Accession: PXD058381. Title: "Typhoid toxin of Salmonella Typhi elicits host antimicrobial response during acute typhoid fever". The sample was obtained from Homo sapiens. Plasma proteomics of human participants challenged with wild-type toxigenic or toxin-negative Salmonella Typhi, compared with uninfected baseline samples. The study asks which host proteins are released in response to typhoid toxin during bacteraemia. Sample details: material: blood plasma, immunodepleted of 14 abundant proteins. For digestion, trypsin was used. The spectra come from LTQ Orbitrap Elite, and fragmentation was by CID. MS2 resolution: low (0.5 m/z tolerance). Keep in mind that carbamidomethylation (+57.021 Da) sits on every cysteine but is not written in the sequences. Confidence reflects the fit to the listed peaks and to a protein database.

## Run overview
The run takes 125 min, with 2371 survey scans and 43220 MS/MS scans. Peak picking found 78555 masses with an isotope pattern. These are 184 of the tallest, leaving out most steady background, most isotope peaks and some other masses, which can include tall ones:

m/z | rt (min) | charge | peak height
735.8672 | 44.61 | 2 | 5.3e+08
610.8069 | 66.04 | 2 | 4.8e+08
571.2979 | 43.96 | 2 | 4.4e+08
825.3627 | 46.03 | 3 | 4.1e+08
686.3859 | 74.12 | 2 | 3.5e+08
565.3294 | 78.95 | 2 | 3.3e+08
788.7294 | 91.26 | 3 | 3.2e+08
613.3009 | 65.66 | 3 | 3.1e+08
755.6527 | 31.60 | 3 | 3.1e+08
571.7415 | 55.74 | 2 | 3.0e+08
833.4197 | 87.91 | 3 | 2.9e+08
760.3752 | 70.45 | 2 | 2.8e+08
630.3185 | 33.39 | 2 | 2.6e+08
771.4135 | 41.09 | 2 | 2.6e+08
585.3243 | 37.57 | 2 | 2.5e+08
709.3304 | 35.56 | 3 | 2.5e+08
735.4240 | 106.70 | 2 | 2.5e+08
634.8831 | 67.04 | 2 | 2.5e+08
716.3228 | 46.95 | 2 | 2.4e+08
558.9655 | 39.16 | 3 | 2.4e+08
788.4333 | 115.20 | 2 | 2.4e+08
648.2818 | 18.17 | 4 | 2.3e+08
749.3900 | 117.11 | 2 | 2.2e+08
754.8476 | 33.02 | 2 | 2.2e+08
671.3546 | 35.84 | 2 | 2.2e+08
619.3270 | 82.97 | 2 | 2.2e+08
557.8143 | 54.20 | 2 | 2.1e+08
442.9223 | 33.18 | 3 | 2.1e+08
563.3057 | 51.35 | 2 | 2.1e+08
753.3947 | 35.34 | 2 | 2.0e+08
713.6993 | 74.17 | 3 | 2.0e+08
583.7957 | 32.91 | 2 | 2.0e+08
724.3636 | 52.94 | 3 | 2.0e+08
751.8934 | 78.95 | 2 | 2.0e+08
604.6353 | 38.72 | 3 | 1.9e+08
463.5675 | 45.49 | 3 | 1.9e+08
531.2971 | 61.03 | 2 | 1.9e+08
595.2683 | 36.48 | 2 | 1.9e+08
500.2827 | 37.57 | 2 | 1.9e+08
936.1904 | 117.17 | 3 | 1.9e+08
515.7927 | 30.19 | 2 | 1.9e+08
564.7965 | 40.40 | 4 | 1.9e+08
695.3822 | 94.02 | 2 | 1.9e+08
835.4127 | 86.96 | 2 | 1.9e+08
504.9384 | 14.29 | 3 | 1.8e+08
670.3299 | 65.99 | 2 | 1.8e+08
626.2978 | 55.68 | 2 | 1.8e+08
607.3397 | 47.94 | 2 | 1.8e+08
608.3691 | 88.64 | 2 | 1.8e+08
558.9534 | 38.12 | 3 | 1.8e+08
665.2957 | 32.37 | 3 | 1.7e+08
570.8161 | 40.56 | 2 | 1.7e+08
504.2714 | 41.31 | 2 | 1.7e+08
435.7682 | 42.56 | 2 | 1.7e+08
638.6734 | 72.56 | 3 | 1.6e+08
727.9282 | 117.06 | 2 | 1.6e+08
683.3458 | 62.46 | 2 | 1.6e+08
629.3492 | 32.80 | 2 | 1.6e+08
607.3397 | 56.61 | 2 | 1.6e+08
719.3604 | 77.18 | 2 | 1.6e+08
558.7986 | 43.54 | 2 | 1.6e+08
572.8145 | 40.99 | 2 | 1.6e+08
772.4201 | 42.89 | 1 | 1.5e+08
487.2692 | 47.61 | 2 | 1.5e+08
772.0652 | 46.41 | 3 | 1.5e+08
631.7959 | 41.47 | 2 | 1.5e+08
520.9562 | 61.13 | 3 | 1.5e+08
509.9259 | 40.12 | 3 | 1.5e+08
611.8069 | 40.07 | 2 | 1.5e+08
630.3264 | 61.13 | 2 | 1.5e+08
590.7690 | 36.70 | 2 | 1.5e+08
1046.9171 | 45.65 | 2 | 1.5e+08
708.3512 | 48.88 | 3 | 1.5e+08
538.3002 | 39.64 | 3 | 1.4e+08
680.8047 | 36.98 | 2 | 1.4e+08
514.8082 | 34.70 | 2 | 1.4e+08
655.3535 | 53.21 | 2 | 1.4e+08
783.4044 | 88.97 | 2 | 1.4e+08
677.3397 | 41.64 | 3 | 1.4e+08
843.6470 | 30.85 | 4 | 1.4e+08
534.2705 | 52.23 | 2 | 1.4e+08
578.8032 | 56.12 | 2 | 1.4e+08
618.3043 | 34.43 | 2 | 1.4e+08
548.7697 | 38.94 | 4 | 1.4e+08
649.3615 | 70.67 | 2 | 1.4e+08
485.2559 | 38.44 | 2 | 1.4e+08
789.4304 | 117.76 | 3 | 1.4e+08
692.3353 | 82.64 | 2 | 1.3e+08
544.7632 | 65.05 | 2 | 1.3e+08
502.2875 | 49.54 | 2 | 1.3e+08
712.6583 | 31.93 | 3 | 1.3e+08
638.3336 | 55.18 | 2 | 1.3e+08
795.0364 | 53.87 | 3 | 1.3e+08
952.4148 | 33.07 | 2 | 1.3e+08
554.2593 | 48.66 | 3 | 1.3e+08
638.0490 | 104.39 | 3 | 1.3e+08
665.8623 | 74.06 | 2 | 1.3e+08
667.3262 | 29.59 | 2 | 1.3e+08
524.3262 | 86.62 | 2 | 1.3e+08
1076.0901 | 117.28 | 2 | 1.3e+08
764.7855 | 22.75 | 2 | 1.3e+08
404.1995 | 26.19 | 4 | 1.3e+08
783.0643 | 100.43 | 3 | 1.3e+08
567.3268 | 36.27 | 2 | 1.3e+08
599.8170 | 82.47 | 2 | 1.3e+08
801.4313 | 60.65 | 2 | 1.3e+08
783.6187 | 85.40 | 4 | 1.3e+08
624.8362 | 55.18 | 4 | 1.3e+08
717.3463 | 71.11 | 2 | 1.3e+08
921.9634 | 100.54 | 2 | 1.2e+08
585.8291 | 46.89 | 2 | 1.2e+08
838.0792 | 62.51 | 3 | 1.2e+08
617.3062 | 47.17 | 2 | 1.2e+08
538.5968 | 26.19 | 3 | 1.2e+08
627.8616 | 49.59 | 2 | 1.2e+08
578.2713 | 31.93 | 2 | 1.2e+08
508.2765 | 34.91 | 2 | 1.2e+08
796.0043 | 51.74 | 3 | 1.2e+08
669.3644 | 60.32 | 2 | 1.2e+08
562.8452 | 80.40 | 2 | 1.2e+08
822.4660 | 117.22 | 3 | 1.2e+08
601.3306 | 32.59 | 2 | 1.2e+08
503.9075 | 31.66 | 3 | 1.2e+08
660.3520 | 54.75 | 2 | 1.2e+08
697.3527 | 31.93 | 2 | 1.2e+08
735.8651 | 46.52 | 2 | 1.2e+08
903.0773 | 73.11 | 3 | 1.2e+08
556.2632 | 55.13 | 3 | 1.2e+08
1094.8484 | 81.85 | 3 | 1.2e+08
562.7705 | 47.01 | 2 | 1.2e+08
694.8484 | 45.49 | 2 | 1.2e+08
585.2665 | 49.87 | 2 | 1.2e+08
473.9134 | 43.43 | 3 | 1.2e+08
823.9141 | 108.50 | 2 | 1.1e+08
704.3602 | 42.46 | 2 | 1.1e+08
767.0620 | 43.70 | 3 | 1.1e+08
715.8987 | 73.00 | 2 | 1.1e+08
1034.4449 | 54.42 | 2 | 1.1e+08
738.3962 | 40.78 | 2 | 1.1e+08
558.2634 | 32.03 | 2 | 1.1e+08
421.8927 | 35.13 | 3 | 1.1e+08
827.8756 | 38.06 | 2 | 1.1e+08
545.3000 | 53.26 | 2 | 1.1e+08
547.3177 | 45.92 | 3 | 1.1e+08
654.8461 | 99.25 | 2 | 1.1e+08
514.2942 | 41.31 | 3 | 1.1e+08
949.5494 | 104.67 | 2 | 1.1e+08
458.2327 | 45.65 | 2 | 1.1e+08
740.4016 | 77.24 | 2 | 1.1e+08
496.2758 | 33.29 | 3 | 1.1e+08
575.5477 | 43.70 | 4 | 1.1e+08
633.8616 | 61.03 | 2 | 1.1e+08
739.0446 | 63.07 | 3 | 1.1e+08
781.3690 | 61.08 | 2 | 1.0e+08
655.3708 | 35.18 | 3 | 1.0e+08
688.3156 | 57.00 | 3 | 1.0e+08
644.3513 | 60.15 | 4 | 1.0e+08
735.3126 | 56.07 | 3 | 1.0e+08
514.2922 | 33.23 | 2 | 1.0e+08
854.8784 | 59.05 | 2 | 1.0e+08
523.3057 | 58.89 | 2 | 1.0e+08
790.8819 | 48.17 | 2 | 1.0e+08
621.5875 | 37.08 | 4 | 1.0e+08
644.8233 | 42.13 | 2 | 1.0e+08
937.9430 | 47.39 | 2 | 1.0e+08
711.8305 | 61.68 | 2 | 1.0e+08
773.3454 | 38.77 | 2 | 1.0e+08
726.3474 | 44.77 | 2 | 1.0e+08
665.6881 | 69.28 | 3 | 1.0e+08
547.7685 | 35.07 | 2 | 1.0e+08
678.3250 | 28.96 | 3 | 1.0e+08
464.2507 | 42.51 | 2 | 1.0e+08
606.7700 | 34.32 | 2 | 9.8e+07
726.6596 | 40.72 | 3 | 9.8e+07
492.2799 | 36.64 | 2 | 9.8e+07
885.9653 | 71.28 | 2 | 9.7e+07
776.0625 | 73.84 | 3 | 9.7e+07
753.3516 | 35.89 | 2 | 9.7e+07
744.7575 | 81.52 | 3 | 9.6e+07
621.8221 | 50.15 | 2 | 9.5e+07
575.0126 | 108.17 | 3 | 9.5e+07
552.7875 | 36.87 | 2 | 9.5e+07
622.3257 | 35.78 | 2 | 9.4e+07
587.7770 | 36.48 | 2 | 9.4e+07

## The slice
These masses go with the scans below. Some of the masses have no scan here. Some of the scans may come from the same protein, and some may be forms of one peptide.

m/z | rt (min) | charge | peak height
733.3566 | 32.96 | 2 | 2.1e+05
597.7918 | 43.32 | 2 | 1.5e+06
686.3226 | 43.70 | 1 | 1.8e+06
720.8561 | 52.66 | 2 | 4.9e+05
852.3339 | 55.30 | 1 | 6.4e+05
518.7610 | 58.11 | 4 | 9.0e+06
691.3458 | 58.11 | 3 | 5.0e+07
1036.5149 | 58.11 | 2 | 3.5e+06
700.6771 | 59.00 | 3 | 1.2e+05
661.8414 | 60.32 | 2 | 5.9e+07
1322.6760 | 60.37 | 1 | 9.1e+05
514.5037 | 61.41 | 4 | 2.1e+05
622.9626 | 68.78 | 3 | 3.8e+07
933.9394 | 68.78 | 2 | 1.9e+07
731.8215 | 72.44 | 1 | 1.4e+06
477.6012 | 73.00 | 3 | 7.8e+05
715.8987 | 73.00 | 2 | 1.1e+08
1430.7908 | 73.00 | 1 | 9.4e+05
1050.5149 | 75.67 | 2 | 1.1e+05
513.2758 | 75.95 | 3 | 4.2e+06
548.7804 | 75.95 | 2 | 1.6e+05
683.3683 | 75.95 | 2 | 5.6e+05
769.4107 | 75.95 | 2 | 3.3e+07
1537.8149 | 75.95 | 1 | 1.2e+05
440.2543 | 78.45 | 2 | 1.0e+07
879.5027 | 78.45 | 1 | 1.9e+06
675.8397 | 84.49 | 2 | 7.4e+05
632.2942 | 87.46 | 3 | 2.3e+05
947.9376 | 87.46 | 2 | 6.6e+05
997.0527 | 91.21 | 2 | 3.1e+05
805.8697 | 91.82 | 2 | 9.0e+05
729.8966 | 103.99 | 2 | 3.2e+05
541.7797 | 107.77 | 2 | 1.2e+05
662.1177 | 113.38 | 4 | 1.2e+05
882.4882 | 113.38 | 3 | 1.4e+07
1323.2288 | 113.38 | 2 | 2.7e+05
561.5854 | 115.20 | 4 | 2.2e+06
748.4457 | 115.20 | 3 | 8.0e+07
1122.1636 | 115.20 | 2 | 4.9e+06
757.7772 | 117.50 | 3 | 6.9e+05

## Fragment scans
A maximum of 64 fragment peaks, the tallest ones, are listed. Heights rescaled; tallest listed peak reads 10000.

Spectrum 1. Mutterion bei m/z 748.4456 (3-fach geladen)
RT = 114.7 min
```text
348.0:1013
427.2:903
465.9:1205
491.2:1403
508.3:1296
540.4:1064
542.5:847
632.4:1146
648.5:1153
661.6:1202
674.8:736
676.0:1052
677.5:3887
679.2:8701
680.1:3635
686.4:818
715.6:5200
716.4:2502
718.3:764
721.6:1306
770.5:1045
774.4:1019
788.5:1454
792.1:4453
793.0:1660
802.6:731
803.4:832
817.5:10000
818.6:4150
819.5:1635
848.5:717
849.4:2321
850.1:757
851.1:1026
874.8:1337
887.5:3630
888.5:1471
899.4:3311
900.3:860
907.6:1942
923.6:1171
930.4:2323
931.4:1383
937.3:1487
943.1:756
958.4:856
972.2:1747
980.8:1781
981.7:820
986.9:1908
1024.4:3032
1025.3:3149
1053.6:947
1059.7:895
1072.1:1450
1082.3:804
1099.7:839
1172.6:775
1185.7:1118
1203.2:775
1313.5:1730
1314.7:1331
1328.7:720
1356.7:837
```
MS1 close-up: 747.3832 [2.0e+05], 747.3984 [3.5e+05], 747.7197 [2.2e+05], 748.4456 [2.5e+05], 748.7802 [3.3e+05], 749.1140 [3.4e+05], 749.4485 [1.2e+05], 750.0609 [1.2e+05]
Assignment: VPSYTLILPSLELPVLHVPR (99%)
Source protein: Apolipoprotein B-100 (APOB, P04114)
Matched peaks: {"y7": 817.5, "y12^2": 679.2, "y19^3": 715.6, "y14^2": 792.1, "y7+i": 818.6, "b8": 887.5, "y16^2": 899.4, "y18^2": 1024.4, "y8": 930.4, "b18^2": 986.9, "y17^2": 980.8, "b12": 1313.5, "b17^2": 937.3, "b8+i": 888.5, "y4-NH3": 491.2, "y8+i": 931.4, "y4": 508.3, "y8^2": 465.9, "b7": 774.4, "b10-H2O": 1053.6, "y9": 1059.7, "y12": 1356.7, "y10": 1172.6, "y15^2": 848.5}

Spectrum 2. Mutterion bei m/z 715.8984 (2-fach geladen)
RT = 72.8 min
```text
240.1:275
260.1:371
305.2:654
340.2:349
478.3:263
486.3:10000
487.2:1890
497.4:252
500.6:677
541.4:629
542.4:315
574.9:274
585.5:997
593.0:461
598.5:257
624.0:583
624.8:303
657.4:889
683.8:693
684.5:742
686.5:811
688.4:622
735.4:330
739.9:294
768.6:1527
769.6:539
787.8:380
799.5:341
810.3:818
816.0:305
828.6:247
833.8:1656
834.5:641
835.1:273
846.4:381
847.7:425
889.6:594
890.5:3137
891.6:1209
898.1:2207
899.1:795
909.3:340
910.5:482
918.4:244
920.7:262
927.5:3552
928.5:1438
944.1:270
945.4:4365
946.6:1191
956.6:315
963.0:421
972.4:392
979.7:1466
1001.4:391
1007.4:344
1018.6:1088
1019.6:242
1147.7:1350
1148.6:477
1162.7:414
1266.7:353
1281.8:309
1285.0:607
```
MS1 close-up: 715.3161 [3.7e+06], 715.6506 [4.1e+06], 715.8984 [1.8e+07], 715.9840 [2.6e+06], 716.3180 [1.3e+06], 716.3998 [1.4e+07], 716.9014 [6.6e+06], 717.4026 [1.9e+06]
Assignment: ALVEQGFTVPEIK (99%)
Source protein: Apolipoprotein B-100 (APOB, P04114)
Matched peaks: {"y4": 486.3, "b9": 945.4, "b9-H2O": 927.5, "y8": 890.5, "y4+i": 487.2, "y7": 833.8, "y10": 1147.7, "y8+i": 891.6, "b9+i": 946.6, "y9": 1018.6, "y5": 585.5, "y6": 686.5, "b5": 541.4, "y11^2": 624.0, "y10+i": 1148.6, "b8": 846.4, "y2": 260.1, "b12-H2O": 1266.7, "b6": 598.5, "b8-H2O": 828.6, "y9+i": 1019.6}

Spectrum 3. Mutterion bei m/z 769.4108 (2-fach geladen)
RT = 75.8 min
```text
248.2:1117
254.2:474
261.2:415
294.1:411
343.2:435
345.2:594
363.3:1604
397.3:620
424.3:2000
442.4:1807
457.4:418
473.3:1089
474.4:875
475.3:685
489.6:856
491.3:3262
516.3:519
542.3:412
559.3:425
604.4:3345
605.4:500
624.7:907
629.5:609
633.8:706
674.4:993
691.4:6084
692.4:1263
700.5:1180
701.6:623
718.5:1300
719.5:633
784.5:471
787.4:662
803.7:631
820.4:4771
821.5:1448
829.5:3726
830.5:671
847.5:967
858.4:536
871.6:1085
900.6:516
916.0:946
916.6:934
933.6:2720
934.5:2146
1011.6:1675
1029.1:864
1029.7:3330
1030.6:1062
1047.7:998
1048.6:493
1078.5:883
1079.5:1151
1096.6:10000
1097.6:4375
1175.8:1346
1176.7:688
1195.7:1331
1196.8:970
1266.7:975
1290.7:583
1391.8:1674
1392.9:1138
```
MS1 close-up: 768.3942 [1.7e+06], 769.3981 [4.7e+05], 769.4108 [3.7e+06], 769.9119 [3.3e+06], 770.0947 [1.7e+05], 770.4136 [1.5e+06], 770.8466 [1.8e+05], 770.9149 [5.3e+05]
Assignment: ATVAVYLESLQDTK (99%)
Source protein: Apolipoprotein B-100 (APOB, P04114)
Matched peaks: {"y9": 1096.6, "y6": 691.4, "y7": 820.4, "y9+i": 1097.6, "b8-H2O": 829.5, "y5": 604.4, "b10-H2O": 1029.7, "y4": 491.3, "y8": 933.6, "b5-H2O": 424.3, "b5": 442.4, "b13": 1391.8, "y3": 363.3, "y7+i": 821.5, "b11": 1175.8, "y10": 1195.7, "b7": 718.5, "y6+i": 692.4, "b7-H2O": 700.5, "y9-NH3": 1079.5, "b13+i": 1392.9, "y2": 248.2, "y4-H2O": 473.3, "b10-H2O+i": 1030.6, "b10": 1047.7, "y6-NH3 or y12-H2O^2": 674.4, "y11": 1266.7, "y10+i": 1196.8, "b8": 847.5, "b9-H2O or y8-NH3": 916.6, "b11+i": 1176.7, "b7+i": 719.5, "b7-H2O+i": 701.6, "y3-H2O": 345.2, "b12": 1290.7, "b6": 605.4, "b10+i": 1048.6, "b3-H2O": 254.2, "b4": 343.2}

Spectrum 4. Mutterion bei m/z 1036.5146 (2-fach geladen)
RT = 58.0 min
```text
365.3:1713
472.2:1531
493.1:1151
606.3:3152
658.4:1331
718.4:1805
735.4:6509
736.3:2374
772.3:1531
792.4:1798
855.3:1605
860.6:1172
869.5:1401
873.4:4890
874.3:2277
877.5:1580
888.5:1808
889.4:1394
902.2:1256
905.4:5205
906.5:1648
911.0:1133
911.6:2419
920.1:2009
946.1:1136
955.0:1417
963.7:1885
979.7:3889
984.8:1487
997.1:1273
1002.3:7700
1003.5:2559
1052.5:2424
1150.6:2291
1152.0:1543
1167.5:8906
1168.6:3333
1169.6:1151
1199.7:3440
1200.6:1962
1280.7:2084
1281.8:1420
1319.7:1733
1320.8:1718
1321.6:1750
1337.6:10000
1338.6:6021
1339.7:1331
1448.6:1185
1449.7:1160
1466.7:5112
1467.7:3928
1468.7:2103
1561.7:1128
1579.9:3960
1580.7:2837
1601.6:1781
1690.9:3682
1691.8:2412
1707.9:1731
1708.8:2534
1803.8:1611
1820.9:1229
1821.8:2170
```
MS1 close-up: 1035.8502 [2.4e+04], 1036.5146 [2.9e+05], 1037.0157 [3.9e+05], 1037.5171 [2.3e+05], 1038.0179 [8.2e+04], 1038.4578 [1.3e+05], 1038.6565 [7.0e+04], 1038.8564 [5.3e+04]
Assignment: NHLQLEGLFFTNGEHTSK (99%)
Source protein: Apolipoprotein B-100 (APOB, P04114)
Matched peaks: {"y12": 1337.6, "y10": 1167.5, "b6": 735.4, "y12+i": 1338.6, "b8": 905.4, "y13": 1466.7, "y8": 873.4, "y14": 1579.9, "y13+i": 1467.7, "y17^2": 979.7, "b10": 1199.7, "y10+i": 1168.6, "b5": 606.3, "b9": 1052.5, "b6+i": 736.3, "y10-NH3": 1150.6, "y8+i": 874.3, "b16-NH3": 1821.8, "y11": 1280.7, "b16^2": 920.1, "b10+i": 1200.6, "b8-NH3": 888.5, "b6-NH3": 718.4, "b7": 792.4, "y12-H2O": 1319.7, "y15": 1707.9, "y12-H2O+i": 1320.8, "b3": 365.3, "b8+i": 906.5, "y16-NH3": 1803.8, "a8": 877.5, "y4": 472.2, "y7": 772.3, "y11+i": 1281.8, "b15^2": 869.5, "y6": 658.4, "y16 or b16-H2O": 1820.9, "b4": 493.1}

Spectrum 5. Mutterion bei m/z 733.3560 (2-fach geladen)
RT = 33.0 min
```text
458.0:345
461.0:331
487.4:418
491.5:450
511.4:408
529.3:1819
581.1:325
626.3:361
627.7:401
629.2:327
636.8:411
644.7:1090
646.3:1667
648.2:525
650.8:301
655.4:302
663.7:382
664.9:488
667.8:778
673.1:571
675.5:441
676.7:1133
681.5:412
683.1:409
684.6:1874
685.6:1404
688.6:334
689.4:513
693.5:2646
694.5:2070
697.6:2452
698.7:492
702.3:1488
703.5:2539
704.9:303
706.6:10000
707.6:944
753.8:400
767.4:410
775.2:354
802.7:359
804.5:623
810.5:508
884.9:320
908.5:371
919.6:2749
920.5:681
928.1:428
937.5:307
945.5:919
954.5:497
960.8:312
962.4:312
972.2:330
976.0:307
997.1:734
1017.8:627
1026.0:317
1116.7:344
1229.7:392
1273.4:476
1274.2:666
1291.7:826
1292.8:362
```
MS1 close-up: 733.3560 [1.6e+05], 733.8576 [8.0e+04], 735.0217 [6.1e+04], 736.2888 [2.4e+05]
Assignment: [Formyl]-FRETLEDTRDR (45%); else FRET[Formyl]LEDTRDR (10%)
Source protein: Apolipoprotein B-100 (APOB, P04114), if the peptide is right
Matched peaks (best match): {"b7": 919.6, "y4-H2O": 529.3, "y10^2 or b10^2": 646.3, "b10": 1291.7, "b7+i": 920.5, "b6": 804.5, "b5": 675.5, "b10+i": 1292.8, "y9-H2O": 1116.7}

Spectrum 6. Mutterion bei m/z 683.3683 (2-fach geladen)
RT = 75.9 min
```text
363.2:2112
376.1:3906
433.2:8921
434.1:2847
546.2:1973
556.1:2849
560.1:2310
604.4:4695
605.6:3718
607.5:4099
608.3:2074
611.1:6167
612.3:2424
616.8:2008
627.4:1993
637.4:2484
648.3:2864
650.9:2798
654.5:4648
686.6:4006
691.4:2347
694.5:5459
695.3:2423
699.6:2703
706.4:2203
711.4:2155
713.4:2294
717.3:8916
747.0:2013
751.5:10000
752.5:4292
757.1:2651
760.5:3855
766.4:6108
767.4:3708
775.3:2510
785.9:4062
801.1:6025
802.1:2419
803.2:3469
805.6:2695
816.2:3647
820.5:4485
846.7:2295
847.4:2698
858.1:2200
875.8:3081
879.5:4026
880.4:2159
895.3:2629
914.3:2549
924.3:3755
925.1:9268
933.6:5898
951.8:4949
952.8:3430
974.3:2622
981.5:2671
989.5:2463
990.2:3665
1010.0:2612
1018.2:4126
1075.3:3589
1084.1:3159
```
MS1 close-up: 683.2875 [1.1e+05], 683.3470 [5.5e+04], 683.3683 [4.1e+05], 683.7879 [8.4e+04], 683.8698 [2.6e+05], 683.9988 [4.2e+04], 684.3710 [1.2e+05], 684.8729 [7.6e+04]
Compared with scan 3, the neutral mass is about 172.09 Da lighter. The two peak together, so the shorter may have broken off the longer in the ion source. Shared peaks include that scan's y3, y5, y6, y7 and y8. Moved by the same mass: scan 3's b6 to 433.2 (b4 here), b7 to 546.2 (b5 here).
Assignment: VAVYLESLQDTK (75%)
Source protein: Apolipoprotein B-100 (APOB, P04114), if the peptide is right
Matched peaks: {"b4": 433.2, "y8": 933.6, "y5": 604.4, "y7": 820.5, "b4+i": 434.1, "y6": 691.4, "y3": 363.2, "b5": 546.2}

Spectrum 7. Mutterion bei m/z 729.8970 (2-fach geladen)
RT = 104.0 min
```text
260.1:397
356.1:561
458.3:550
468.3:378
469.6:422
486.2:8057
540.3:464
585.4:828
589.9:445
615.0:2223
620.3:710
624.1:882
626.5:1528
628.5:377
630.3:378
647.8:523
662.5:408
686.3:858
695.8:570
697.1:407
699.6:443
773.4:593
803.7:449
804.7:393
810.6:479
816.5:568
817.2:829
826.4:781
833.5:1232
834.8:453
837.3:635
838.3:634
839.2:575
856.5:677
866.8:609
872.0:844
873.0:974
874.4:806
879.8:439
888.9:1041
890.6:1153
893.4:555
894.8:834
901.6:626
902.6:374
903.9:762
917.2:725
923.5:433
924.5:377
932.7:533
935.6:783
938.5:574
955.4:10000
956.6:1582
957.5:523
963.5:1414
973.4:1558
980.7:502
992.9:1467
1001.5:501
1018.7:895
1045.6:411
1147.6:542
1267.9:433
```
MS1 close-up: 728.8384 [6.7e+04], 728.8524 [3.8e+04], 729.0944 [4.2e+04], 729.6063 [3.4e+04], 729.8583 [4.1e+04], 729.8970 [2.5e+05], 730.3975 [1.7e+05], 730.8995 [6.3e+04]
Relative to scan 2, this peptide measures about 28.00 Da heavier. Shared peaks include that scan's y4, y5, y6, y7, y8, y9, y10 and y11^2. Shifted by that mass: scan 2's b6 to 626.5, b8 to 874.4, b9 to 973.4.
Assignment: [Formyl]-ALVEQGFTVPEIK (90%)
Source protein: Apolipoprotein B-100 (APOB, P04114)
Matched peaks: {"b9-H2O": 955.4, "y4": 486.2, "y11-H2O^2": 615.0, "b9-NH3": 956.6, "b9": 973.4, "b6": 626.5, "y7": 833.5, "y8": 890.6, "y9": 1018.7, "y11^2": 624.1, "y6": 686.3, "y5": 585.4, "b8": 874.4, "b8-H2O": 856.5, "b7": 773.4, "y7-NH3": 816.5, "y10": 1147.6, "b9-NH3+i": 957.5, "y9-NH3": 1001.5, "y2": 260.1, "y4-H2O": 468.3}

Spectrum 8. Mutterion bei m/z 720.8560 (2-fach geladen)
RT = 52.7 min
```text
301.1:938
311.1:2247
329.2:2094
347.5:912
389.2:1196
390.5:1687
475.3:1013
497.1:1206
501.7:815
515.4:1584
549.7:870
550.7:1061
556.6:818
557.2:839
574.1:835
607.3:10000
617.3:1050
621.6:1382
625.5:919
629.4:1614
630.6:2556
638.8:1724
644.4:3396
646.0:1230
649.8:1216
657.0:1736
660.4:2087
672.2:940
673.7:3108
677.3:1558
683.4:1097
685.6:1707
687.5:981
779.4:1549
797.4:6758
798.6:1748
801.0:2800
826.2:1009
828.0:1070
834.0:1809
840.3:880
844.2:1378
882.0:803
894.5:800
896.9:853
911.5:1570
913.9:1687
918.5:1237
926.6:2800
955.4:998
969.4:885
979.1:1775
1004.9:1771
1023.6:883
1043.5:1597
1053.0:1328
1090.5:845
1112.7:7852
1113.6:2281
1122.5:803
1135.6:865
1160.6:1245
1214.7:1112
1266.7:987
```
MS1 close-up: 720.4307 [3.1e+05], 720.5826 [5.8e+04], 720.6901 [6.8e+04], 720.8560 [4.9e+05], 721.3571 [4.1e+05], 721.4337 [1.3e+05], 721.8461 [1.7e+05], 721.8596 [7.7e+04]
Assignment: [Formyl]-YHWEHTGLTLR (80%)
Source protein: Apolipoprotein B-100 (APOB, P04114), if the peptide is right
Matched peaks: {"y9": 1112.7, "y7": 797.4, "b4": 644.4, "y8": 926.6, "y9+i": 1113.6, "b2": 329.2, "y6": 660.4, "b3": 515.4, "a7": 911.5, "b10": 1266.7, "y10^2": 625.5, "b9-H2O": 1135.6}

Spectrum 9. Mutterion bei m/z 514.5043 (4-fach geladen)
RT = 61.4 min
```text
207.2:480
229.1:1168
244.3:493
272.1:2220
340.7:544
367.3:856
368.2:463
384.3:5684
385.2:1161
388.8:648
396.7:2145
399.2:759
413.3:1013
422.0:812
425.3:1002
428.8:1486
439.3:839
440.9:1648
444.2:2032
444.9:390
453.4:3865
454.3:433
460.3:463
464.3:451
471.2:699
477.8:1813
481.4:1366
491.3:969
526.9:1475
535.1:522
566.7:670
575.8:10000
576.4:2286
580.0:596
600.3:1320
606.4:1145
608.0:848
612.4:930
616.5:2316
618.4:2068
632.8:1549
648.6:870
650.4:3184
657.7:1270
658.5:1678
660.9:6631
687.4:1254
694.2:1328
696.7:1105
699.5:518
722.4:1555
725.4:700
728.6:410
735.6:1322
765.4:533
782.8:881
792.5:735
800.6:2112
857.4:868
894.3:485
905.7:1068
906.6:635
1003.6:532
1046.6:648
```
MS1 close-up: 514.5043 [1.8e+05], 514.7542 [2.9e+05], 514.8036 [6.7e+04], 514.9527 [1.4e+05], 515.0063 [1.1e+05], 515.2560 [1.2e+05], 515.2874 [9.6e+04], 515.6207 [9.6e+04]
Against scan 4, the neutral mass is about 17.03 Da lighter. The peaks in common include that scan's b5, b6, b8 and y6.
Assignment: NHLQLEGLFFTN[Ammonia-loss]GEHTSK (70%)
Source protein: Apolipoprotein B-100 (APOB, P04114), if the peptide is right
Matched peaks: {"y10^2": 575.8, "y12^2": 660.9, "y10^3": 384.3, "b8^2": 453.4, "b11^2": 650.4, "b7^2": 396.7, "y6": 658.5, "y11^2": 632.8, "y8^2": 428.8, "b9^2": 526.9, "b6": 735.6, "b10^2": 600.3, "b5": 606.4, "b8": 905.7, "y11^3": 422.0, "y13^2": 725.4, "y10-H2O^2": 566.7, "b8+i": 906.6, "y9": 1003.6, "b12^2": 699.5}

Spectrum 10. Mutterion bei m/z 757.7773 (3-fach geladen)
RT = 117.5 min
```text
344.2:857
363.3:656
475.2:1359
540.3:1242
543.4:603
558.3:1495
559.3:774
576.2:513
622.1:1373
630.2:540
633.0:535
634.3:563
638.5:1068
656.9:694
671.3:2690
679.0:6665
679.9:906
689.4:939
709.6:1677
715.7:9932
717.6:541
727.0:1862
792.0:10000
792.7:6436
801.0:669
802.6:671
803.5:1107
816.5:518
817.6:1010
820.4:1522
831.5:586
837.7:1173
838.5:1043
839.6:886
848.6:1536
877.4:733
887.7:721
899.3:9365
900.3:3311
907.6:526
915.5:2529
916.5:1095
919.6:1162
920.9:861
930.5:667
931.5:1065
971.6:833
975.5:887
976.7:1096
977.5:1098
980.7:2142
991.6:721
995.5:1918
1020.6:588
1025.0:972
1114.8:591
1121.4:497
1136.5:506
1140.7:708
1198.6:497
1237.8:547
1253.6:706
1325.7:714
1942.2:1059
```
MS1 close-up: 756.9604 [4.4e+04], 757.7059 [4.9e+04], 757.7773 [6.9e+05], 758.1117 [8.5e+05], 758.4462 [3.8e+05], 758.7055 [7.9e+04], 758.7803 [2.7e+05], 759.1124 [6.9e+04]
Assignment: [Formyl]-VPSYTLILPSLELPVLHVPR (35%)
Source protein: Apolipoprotein B-100 (APOB, P04114), if the peptide is right
Matched peaks: {"y14^2": 792.0, "y19^3": 715.7, "y16^2": 899.3, "y12^2": 679.0, "b6-H2O or b12^2": 671.3, "b8": 915.5, "y17^2": 980.7, "y15^2": 848.6, "b5-H2O": 558.3, "b4": 475.2, "b8+i": 916.5, "y17-H2O": 1942.2, "y7": 817.6, "b6": 689.4, "y17-H2O^2": 971.6, "b18-H2O^2": 991.6, "b7": 802.6, "y8": 930.5, "y11^2": 630.2, "b5": 576.2}

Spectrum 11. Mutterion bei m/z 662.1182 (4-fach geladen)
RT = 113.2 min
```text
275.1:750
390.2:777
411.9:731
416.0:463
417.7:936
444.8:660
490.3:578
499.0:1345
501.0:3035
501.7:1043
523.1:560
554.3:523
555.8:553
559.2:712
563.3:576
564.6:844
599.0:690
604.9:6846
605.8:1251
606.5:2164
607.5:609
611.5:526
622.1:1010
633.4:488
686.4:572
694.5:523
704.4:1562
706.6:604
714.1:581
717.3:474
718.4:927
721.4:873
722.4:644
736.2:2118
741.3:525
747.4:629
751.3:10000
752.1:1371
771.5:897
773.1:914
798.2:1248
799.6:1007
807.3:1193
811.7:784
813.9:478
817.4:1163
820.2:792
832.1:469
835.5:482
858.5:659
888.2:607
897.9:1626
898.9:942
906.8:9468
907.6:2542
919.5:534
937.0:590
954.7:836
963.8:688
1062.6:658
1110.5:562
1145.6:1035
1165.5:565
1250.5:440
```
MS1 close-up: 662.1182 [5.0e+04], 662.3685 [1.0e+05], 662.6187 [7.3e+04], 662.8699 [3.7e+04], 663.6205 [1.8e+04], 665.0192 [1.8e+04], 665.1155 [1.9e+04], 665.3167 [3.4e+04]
Assignment: TSSFALNLPTLPEVKFPEVDVLTK (90%)
Source protein: Apolipoprotein B-100 (APOB, P04114)
Matched peaks: {"y13^2": 751.3, "y16^2": 906.8, "y16^3": 604.9, "y13^3": 501.0, "b14^2": 736.2, "b7-NH3": 704.4, "y14^2": 807.3, "b8-NH3": 817.4, "b11": 1145.6, "b12^2": 622.1, "b8^2": 417.7, "y19^3": 718.4, "b7": 721.4, "b13^2": 686.4}

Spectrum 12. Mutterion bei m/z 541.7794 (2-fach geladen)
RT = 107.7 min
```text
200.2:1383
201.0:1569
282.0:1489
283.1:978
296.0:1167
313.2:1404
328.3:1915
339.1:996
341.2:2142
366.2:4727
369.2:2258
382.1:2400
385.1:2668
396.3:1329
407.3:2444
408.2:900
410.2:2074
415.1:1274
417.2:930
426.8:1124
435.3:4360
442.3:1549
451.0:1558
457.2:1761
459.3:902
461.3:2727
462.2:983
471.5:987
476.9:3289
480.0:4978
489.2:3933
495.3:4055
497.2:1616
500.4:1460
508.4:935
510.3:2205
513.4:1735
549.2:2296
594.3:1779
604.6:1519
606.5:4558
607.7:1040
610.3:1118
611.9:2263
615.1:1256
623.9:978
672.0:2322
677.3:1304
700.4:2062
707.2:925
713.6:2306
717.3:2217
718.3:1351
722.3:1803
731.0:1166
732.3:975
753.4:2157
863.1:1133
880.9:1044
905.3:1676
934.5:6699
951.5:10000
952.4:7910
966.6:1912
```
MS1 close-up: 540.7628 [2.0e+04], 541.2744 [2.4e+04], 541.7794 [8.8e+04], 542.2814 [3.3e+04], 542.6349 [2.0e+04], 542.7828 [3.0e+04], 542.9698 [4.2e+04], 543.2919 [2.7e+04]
Assignment: IDFLNNYAL (99%)
Source protein: Apolipoprotein B-100 (APOB, P04114)
Matched peaks: {"b8": 951.5, "y4": 480.0, "y3": 366.2, "b4": 489.2, "b6": 717.3, "y5": 594.3, "a2": 201.0, "b6+i": 718.3, "y6": 707.2}

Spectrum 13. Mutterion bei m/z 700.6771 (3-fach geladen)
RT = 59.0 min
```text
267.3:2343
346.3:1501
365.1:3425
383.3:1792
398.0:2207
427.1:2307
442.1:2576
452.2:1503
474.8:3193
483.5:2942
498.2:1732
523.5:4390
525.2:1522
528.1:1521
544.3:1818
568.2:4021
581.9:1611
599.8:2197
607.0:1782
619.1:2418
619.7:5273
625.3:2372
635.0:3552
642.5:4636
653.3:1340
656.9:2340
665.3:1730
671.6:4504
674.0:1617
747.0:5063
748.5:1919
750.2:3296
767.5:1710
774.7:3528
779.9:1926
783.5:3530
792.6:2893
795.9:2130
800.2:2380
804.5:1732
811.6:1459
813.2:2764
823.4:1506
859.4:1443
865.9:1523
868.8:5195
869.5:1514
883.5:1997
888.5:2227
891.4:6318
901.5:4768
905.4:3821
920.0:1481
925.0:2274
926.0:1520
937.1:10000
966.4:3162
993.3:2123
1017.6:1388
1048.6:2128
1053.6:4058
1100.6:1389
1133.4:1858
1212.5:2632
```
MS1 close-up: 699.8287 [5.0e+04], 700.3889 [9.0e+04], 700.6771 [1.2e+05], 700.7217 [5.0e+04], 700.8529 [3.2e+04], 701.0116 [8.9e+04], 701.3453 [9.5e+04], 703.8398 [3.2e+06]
Against scan 4, this peptide measures about 27.99 Da heavier. The peaks in common include that scan's b3, b8, b15^2 and b16^2. Moved by the same mass: that scan's y7 to 800.2, y8 to 901.5.
Assignment: NHLQLEGLFFTNGEHTS[Formyl]K (80%); else NHLQLEGLFFTNGEHT[Formyl]SK (5%)
Source protein: Apolipoprotein B-100 (APOB, P04114)
Matched peaks (best match): {"y15^2": 868.8, "y8": 901.5, "b8": 905.4, "b3": 365.1, "y7": 800.2, "y16^2": 925.0, "b8-NH3": 888.5, "y9": 1048.6, "y8-H2O": 883.5, "y14^2": 804.5, "y9^2": 525.2, "b15^2": 869.5, "y3-NH3": 346.3, "b16^2": 920.0}

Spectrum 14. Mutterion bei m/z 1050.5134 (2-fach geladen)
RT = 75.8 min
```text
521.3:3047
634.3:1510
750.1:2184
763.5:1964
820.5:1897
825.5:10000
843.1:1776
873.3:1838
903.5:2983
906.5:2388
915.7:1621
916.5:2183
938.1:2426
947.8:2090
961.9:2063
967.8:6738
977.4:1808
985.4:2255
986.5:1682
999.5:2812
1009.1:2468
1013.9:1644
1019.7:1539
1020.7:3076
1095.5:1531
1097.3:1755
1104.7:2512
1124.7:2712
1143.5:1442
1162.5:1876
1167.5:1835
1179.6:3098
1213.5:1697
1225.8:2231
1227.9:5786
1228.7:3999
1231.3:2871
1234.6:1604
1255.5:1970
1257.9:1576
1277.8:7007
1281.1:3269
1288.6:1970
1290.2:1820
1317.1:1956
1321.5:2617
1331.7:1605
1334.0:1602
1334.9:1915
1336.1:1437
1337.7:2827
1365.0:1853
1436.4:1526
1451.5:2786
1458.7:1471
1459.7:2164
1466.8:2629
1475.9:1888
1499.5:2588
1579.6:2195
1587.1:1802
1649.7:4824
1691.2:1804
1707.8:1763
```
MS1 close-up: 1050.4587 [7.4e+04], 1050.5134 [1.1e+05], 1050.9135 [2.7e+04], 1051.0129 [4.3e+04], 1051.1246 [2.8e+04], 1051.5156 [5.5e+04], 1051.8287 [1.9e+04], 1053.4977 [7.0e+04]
Compared with scan 4, the neutral mass is about 28.00 Da heavier. Shared peaks include scan 4's y8, y10, y12, y13, y14 and y15. Moved by the same mass: that scan's b4 to 521.3, b5 to 634.3, b6 to 763.5, b7 to 820.5, b10 to 1227.9.
Assignment: [Formyl]-NHLQLEGLFFTNGEHTSK (80%)
Source protein: Apolipoprotein B-100 (APOB, P04114), if the peptide is right
Matched peaks: {"b10": 1227.9, "b10+i": 1228.7, "y9": 1020.7, "b4": 521.3, "y12": 1337.7, "y13": 1466.8, "y14": 1579.6, "b8-NH3": 916.5, "b6": 763.5, "b7": 820.5, "y8": 873.3, "y10": 1167.5, "y15": 1707.8, "b5": 634.3}

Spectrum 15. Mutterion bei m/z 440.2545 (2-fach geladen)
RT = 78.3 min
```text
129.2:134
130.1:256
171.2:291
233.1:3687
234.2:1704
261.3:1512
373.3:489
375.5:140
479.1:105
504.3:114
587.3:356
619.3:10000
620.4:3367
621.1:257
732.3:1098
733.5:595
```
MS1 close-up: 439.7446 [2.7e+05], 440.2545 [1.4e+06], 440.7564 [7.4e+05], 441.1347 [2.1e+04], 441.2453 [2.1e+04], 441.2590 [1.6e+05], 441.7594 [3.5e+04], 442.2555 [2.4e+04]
Assignment: FLDMLIK (99%)
Source protein: Apolipoprotein B-100 (APOB, P04114)
Matched peaks: {"y5": 619.3, "a2": 233.1, "b2": 261.3, "y6": 732.3, "y3": 373.3, "y1-NH3": 130.1, "y1-H2O": 129.2}

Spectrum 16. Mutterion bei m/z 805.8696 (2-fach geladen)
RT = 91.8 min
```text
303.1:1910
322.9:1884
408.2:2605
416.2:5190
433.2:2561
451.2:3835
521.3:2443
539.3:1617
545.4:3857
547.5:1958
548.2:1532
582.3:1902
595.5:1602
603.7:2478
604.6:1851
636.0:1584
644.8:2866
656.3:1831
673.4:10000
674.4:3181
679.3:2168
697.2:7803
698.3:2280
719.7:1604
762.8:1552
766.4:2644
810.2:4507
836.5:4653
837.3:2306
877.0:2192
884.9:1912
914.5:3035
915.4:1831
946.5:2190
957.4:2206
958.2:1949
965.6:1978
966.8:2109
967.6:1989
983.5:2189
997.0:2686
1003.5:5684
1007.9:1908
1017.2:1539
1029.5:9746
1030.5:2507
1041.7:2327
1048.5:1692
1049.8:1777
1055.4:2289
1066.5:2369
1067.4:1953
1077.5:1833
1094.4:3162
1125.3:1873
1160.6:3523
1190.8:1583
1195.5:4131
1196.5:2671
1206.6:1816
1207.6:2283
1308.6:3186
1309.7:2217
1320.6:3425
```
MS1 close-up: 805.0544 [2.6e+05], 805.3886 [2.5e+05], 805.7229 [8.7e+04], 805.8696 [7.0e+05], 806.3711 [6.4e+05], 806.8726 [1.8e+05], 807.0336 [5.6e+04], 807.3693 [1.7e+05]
Assignment: [Formyl]-MYQMDIQQELQR (90%)
Source protein: Apolipoprotein B-100 (APOB, P04114)
Matched peaks: {"y5": 673.4, "y8": 1029.5, "b5": 697.2, "y3": 416.2, "b6": 810.2, "b9": 1195.5, "y4": 545.4, "b3": 451.2, "y9": 1160.6, "b10": 1308.6, "y5+i": 674.4, "y7": 914.5, "y10^2": 644.8, "b9+i": 1196.5, "b3-H2O": 433.2, "y8+i": 1030.5, "b8": 1066.5, "b5+i": 698.3, "b10+i": 1309.7, "b5-H2O": 679.3, "b8+i": 1067.4, "y2": 303.1, "b4": 582.3, "y5-NH3": 656.3, "y7+i": 915.4, "b8-H2O": 1048.5}

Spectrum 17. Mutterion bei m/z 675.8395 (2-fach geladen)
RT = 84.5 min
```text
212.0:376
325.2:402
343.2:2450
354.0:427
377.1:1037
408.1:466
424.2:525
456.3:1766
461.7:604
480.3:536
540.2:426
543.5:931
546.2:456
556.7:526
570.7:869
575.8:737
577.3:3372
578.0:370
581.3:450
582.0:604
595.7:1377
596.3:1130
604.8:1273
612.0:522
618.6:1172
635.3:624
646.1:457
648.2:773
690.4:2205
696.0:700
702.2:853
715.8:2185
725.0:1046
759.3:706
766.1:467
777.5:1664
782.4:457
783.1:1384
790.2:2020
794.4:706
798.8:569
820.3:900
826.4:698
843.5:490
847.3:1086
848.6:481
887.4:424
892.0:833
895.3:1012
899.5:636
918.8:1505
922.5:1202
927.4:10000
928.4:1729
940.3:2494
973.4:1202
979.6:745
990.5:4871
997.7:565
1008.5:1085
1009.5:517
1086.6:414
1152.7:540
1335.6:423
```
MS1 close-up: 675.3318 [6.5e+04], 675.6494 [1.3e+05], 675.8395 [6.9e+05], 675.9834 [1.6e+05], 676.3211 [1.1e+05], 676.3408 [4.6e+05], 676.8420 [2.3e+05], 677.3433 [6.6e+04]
Assignment: unidentified

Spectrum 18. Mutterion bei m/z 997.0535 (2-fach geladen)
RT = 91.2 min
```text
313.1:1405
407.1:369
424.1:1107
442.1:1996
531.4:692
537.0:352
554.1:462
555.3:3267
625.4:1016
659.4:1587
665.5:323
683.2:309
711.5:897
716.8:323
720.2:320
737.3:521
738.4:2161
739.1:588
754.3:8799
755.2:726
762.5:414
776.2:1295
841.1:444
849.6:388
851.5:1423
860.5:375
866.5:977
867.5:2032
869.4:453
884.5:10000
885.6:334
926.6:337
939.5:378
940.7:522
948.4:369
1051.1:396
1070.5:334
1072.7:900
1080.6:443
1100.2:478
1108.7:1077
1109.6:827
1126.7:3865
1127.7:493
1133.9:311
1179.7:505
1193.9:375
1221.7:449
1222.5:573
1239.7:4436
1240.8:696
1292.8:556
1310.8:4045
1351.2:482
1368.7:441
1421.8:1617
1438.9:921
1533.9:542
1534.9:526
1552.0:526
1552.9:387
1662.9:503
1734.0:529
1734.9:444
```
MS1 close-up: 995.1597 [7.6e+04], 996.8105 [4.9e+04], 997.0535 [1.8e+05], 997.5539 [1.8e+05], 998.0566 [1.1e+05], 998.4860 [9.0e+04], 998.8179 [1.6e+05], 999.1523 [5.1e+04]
Assignment: [Formyl]-LNGEIQALELPQKAEALK (90%)
Source protein: Apolipoprotein B-100 (APOB, P04114)
Matched peaks: {"y8": 884.5, "b7": 754.3, "y11": 1239.7, "y12": 1310.8, "y10": 1126.7, "b5": 555.3, "b8": 867.5, "b4": 442.1, "y13-NH3": 1421.8, "y6": 659.4, "b3": 313.1, "b4-H2O": 424.1, "y10-H2O": 1108.7, "y8-H2O": 866.5, "y13": 1438.9, "b7+i": 755.2, "y11+i": 1240.8, "y5": 531.4, "y12-H2O": 1292.8, "b16": 1734.0, "y14": 1552.0, "b7-NH3": 737.3, "b15": 1662.9, "y10+i": 1127.7, "y16^2": 869.4, "y11-H2O": 1221.7, "b16+i": 1734.9, "y15^2": 841.1, "b8-H2O": 849.6, "y14+i": 1552.9, "y16-H2O^2": 860.5, "y17^2": 926.6, "y8+i": 885.6, "b6-H2O": 665.5}

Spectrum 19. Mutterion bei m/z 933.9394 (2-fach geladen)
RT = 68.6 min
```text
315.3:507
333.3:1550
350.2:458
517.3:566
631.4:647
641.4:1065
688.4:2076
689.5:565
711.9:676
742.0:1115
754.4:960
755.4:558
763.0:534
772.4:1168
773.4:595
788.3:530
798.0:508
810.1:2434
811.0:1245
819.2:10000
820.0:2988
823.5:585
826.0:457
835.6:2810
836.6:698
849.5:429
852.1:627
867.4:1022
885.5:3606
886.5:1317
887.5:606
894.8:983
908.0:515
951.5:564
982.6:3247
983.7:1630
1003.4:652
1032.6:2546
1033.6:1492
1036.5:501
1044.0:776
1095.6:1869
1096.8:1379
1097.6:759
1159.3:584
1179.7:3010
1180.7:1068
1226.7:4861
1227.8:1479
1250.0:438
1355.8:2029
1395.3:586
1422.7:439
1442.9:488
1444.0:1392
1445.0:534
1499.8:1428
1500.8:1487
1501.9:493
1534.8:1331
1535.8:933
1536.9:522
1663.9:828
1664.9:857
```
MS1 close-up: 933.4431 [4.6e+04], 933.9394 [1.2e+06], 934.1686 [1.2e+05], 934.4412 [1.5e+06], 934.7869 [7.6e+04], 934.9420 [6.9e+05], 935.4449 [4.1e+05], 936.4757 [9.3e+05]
Assignment: TEHGSEMLFFGNAIEGK (99%)
Source protein: Apolipoprotein B-100 (APOB, P04114)
Matched peaks: {"y15^2": 819.2, "y11": 1226.7, "b8": 885.5, "y9": 982.6, "b10": 1179.7, "y8": 835.6, "b9": 1032.6, "y15-H2O^2": 810.1, "y7": 688.4, "y12": 1355.8, "y10": 1095.6, "y9+i": 983.7, "y3": 333.3, "b9+i": 1033.6, "y14+i": 1500.8, "y11+i": 1227.8, "y14": 1499.8, "y10+i": 1096.8, "b14": 1534.8, "b8+i": 886.5, "b7": 772.4, "b10+i": 1180.7, "b6": 641.4, "b8-H2O": 867.4, "b7-H2O": 754.4, "b14+i": 1535.8, "b15+i": 1664.9, "b15": 1663.9, "y8+i": 836.6, "y6": 631.4, "b7+i": 773.4, "y5": 517.3, "y7+i": 689.5, "b7-H2O+i": 755.4, "y3-H2O": 315.3, "y13": 1442.9, "b3-H2O": 350.2}

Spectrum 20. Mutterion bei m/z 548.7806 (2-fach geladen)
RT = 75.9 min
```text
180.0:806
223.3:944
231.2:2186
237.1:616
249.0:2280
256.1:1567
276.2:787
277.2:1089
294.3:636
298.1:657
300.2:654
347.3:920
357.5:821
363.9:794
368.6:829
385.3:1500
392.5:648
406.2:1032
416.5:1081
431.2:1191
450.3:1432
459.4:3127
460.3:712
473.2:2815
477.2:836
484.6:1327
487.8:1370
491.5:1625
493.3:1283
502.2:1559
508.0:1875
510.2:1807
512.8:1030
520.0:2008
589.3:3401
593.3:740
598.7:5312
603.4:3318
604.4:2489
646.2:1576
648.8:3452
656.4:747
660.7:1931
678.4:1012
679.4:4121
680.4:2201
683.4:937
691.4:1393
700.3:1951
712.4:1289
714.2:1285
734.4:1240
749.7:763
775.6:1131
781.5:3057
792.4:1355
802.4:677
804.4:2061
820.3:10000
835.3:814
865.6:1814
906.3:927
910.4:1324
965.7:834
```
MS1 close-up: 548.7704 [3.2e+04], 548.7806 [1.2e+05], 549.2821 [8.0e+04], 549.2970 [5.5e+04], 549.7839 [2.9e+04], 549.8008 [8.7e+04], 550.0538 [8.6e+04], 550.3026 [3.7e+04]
Compared with scan 3, the neutral mass is about 441.26 Da lighter. The two peak together, so the shorter may have broken off the longer in the ion source. Recurring here: scan 3's y6 and y7. Moved by the same mass: scan 3's b7 to 277.2 (b2 here), b8 to 406.2 (b3 here), b11 to 734.4 (b6 here).
Assignment: YLESLQDTK (99%)
Source protein: Apolipoprotein B-100 (APOB, P04114)
Matched peaks: {"y7": 820.3, "a2": 249.0, "y2-NH3": 231.2, "y6": 691.4, "b4": 493.3, "b6": 734.4, "b2": 277.2, "b3": 406.2, "y7-H2O": 802.4, "y4-H2O^2": 237.1}

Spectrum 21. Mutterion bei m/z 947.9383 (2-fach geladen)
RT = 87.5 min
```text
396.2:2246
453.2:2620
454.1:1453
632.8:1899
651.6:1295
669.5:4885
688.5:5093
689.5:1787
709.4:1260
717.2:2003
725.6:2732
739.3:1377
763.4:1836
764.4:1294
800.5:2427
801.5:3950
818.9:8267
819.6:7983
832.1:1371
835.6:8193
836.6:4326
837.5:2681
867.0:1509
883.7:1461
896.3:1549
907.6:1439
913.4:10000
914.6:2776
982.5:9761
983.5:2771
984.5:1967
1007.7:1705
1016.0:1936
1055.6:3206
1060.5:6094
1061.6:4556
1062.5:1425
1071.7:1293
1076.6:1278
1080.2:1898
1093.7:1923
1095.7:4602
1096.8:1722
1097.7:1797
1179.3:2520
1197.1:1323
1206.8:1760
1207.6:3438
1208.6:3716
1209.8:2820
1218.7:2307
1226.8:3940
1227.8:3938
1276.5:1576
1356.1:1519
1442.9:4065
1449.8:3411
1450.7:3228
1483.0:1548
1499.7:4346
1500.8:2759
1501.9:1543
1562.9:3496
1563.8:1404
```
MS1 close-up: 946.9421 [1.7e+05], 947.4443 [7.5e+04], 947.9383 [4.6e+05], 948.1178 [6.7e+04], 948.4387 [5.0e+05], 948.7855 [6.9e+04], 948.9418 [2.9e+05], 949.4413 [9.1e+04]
Compared with scan 19, this peptide measures about 28.00 Da heavier. The peaks in common include that scan's y7, y8, y9, y10, y11, y13, y14 and y15^2. Moved by the same mass: scan 19's b6 to 669.5, b7 to 800.5, b8 to 913.4, b9 to 1060.5, b10 to 1207.6.
Assignment: [Formyl]-TEHGSEMLFFGNAIEGK (85%)
Source protein: Apolipoprotein B-100 (APOB, P04114)
Matched peaks: {"b8": 913.4, "y9": 982.5, "y15^2": 818.9, "y8": 835.6, "b9": 1060.5, "y7": 688.5, "b6": 669.5, "y10": 1095.7, "b9+i": 1061.6, "y14": 1499.7, "y8+i": 836.6, "y13": 1442.9, "y11": 1226.8, "b14": 1562.9, "b10": 1207.6, "b13": 1449.8, "b13+i": 1450.7, "b8+i": 914.6, "y9+i": 983.5, "y14+i": 1500.8, "b13^2": 725.6, "b4": 453.2, "b7": 800.5, "b3": 396.2, "y7+i": 689.5, "y10+i": 1096.8, "y16^2": 883.7, "b14+i": 1563.8}

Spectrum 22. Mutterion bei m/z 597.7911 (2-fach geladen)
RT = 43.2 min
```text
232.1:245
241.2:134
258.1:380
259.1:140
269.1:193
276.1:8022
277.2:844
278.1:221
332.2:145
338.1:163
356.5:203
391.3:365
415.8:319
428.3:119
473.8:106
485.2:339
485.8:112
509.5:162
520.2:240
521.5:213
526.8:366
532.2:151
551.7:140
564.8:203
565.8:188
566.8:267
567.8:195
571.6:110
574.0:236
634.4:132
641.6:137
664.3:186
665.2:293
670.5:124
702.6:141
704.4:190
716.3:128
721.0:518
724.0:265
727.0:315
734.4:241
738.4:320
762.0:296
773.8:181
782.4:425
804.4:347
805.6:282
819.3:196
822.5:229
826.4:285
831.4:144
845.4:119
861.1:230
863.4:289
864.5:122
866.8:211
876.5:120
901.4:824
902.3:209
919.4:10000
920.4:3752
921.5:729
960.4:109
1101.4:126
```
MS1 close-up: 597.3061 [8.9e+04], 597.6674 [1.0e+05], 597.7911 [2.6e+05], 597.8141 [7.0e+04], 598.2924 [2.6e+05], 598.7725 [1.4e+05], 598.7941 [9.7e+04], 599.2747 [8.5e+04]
Assignment: [Formyl]-FRETLEDTR (75%)
Source protein: Apolipoprotein B-100 (APOB, P04114), if the peptide is right
Matched peaks: {"b7": 919.4, "y2": 276.1, "b7+i": 920.4, "b7-H2O": 901.4, "y2-H2O": 258.1, "y3": 391.3, "b6": 804.4, "y7": 863.4, "y6": 734.4, "y4": 520.2, "y7+i": 864.5}

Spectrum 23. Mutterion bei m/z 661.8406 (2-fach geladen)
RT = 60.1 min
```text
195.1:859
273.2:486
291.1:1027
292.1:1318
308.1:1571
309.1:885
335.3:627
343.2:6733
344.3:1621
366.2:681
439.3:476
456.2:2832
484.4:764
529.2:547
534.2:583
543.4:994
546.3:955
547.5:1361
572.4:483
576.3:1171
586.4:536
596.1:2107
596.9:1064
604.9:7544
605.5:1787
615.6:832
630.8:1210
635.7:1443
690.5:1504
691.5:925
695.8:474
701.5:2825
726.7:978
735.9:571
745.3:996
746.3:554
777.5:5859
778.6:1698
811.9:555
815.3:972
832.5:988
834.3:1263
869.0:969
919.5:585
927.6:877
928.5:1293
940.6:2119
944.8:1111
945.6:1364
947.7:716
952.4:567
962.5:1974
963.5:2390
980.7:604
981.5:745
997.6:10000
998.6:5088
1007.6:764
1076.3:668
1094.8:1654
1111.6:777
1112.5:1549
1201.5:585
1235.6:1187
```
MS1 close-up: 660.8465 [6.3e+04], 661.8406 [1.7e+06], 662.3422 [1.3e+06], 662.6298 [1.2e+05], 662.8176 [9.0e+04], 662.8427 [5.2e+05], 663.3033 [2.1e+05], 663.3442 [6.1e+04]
Assignment: NPNGYSFSIPVK (99%)
Source protein: Apolipoprotein B-100 (APOB, P04114)
Matched peaks: {"y9": 997.6, "y11^2": 604.9, "y3": 343.2, "y7": 777.5, "y9+i": 998.6, "y4": 456.2, "b9-NH3": 963.5, "y8": 940.6, "b9-H2O": 962.5, "y7+i": 778.6, "b3-H2O": 308.1, "y6": 690.5, "y5": 543.4, "b5": 546.3, "b2-NH3": 195.1, "y10": 1111.6, "b4-NH3": 366.2, "a9": 952.4, "b5-NH3": 529.2, "y4-NH3": 439.3}

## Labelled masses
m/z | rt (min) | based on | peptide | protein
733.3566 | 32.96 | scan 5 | [Formyl]-FRETLEDTRDR (only a guess) | APOB, if the peptide is right
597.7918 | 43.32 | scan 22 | [Formyl]-FRETLEDTR (uncertain) | APOB, if the peptide is right
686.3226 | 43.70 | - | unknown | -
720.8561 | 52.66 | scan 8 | [Formyl]-YHWEHTGLTLR (uncertain) | APOB, if the peptide is right
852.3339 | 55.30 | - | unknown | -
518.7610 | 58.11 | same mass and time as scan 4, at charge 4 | NHLQLEGLFFTNGEHTSK | APOB
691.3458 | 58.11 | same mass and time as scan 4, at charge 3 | NHLQLEGLFFTNGEHTSK | APOB
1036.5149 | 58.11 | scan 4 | NHLQLEGLFFTNGEHTSK | APOB
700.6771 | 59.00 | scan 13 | NHLQLEGLFFTNGEHTS[Formyl]K (site uncertain) | APOB
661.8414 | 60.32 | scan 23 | NPNGYSFSIPVK | APOB
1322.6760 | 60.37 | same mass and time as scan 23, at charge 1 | NPNGYSFSIPVK | APOB
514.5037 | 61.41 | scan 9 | NHLQLEGLFFTN[Ammonia-loss]GEHTSK (uncertain) | APOB, if the peptide is right
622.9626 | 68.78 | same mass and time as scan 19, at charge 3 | TEHGSEMLFFGNAIEGK | APOB
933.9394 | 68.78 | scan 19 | TEHGSEMLFFGNAIEGK | APOB
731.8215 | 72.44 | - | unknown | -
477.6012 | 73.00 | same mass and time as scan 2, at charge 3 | ALVEQGFTVPEIK | APOB
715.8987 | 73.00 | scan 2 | ALVEQGFTVPEIK | APOB
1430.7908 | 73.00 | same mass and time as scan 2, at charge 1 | ALVEQGFTVPEIK | APOB
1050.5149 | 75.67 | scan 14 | [Formyl]-NHLQLEGLFFTNGEHTSK (uncertain) | APOB, if the peptide is right
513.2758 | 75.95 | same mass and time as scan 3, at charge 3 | ATVAVYLESLQDTK | APOB
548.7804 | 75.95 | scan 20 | YLESLQDTK | APOB
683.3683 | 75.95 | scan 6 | VAVYLESLQDTK (uncertain) | APOB, if the peptide is right
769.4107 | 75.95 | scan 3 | ATVAVYLESLQDTK | APOB
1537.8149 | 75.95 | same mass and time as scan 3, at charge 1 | ATVAVYLESLQDTK | APOB
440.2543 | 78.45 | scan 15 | FLDMLIK | APOB
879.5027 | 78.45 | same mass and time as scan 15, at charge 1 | FLDMLIK | APOB
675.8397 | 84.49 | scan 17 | unknown | -
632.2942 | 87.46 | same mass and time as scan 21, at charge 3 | [Formyl]-TEHGSEMLFFGNAIEGK | APOB
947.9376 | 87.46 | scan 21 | [Formyl]-TEHGSEMLFFGNAIEGK | APOB
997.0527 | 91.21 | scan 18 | [Formyl]-LNGEIQALELPQKAEALK | APOB
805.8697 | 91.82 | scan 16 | [Formyl]-MYQMDIQQELQR | APOB
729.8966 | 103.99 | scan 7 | [Formyl]-ALVEQGFTVPEIK | APOB
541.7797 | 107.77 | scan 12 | IDFLNNYAL | APOB
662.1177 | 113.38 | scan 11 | TSSFALNLPTLPEVKFPEVDVLTK | APOB
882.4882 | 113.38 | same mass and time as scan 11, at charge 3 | TSSFALNLPTLPEVKFPEVDVLTK | APOB
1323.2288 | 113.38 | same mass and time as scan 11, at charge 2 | TSSFALNLPTLPEVKFPEVDVLTK | APOB
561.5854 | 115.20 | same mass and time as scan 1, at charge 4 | VPSYTLILPSLELPVLHVPR | APOB
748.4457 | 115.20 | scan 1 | VPSYTLILPSLELPVLHVPR | APOB
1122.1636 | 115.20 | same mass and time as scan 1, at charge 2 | VPSYTLILPSLELPVLHVPR | APOB
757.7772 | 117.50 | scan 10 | [Formyl]-VPSYTLILPSLELPVLHVPR (only a guess) | APOB, if the peptide is right

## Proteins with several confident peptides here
- Scans 1, 2, 3, 4, 7, 11, 12, 13, 15, 16, 18, 19, 20, 21 and 23: 12 peptides of Apolipoprotein B-100 (APOB, P04114). These scans cover residues 2419-2425, 2450-2467, 2475-2488, 2523-2534, 2579-2591, 2837-2853, 3068-3076, 3292-3311, 3569-3586, 3713-3724 and 3776-3799 of its 4563 residues. Scans 5, 6, 8, 9, 10, 14 and 22 may belong here too.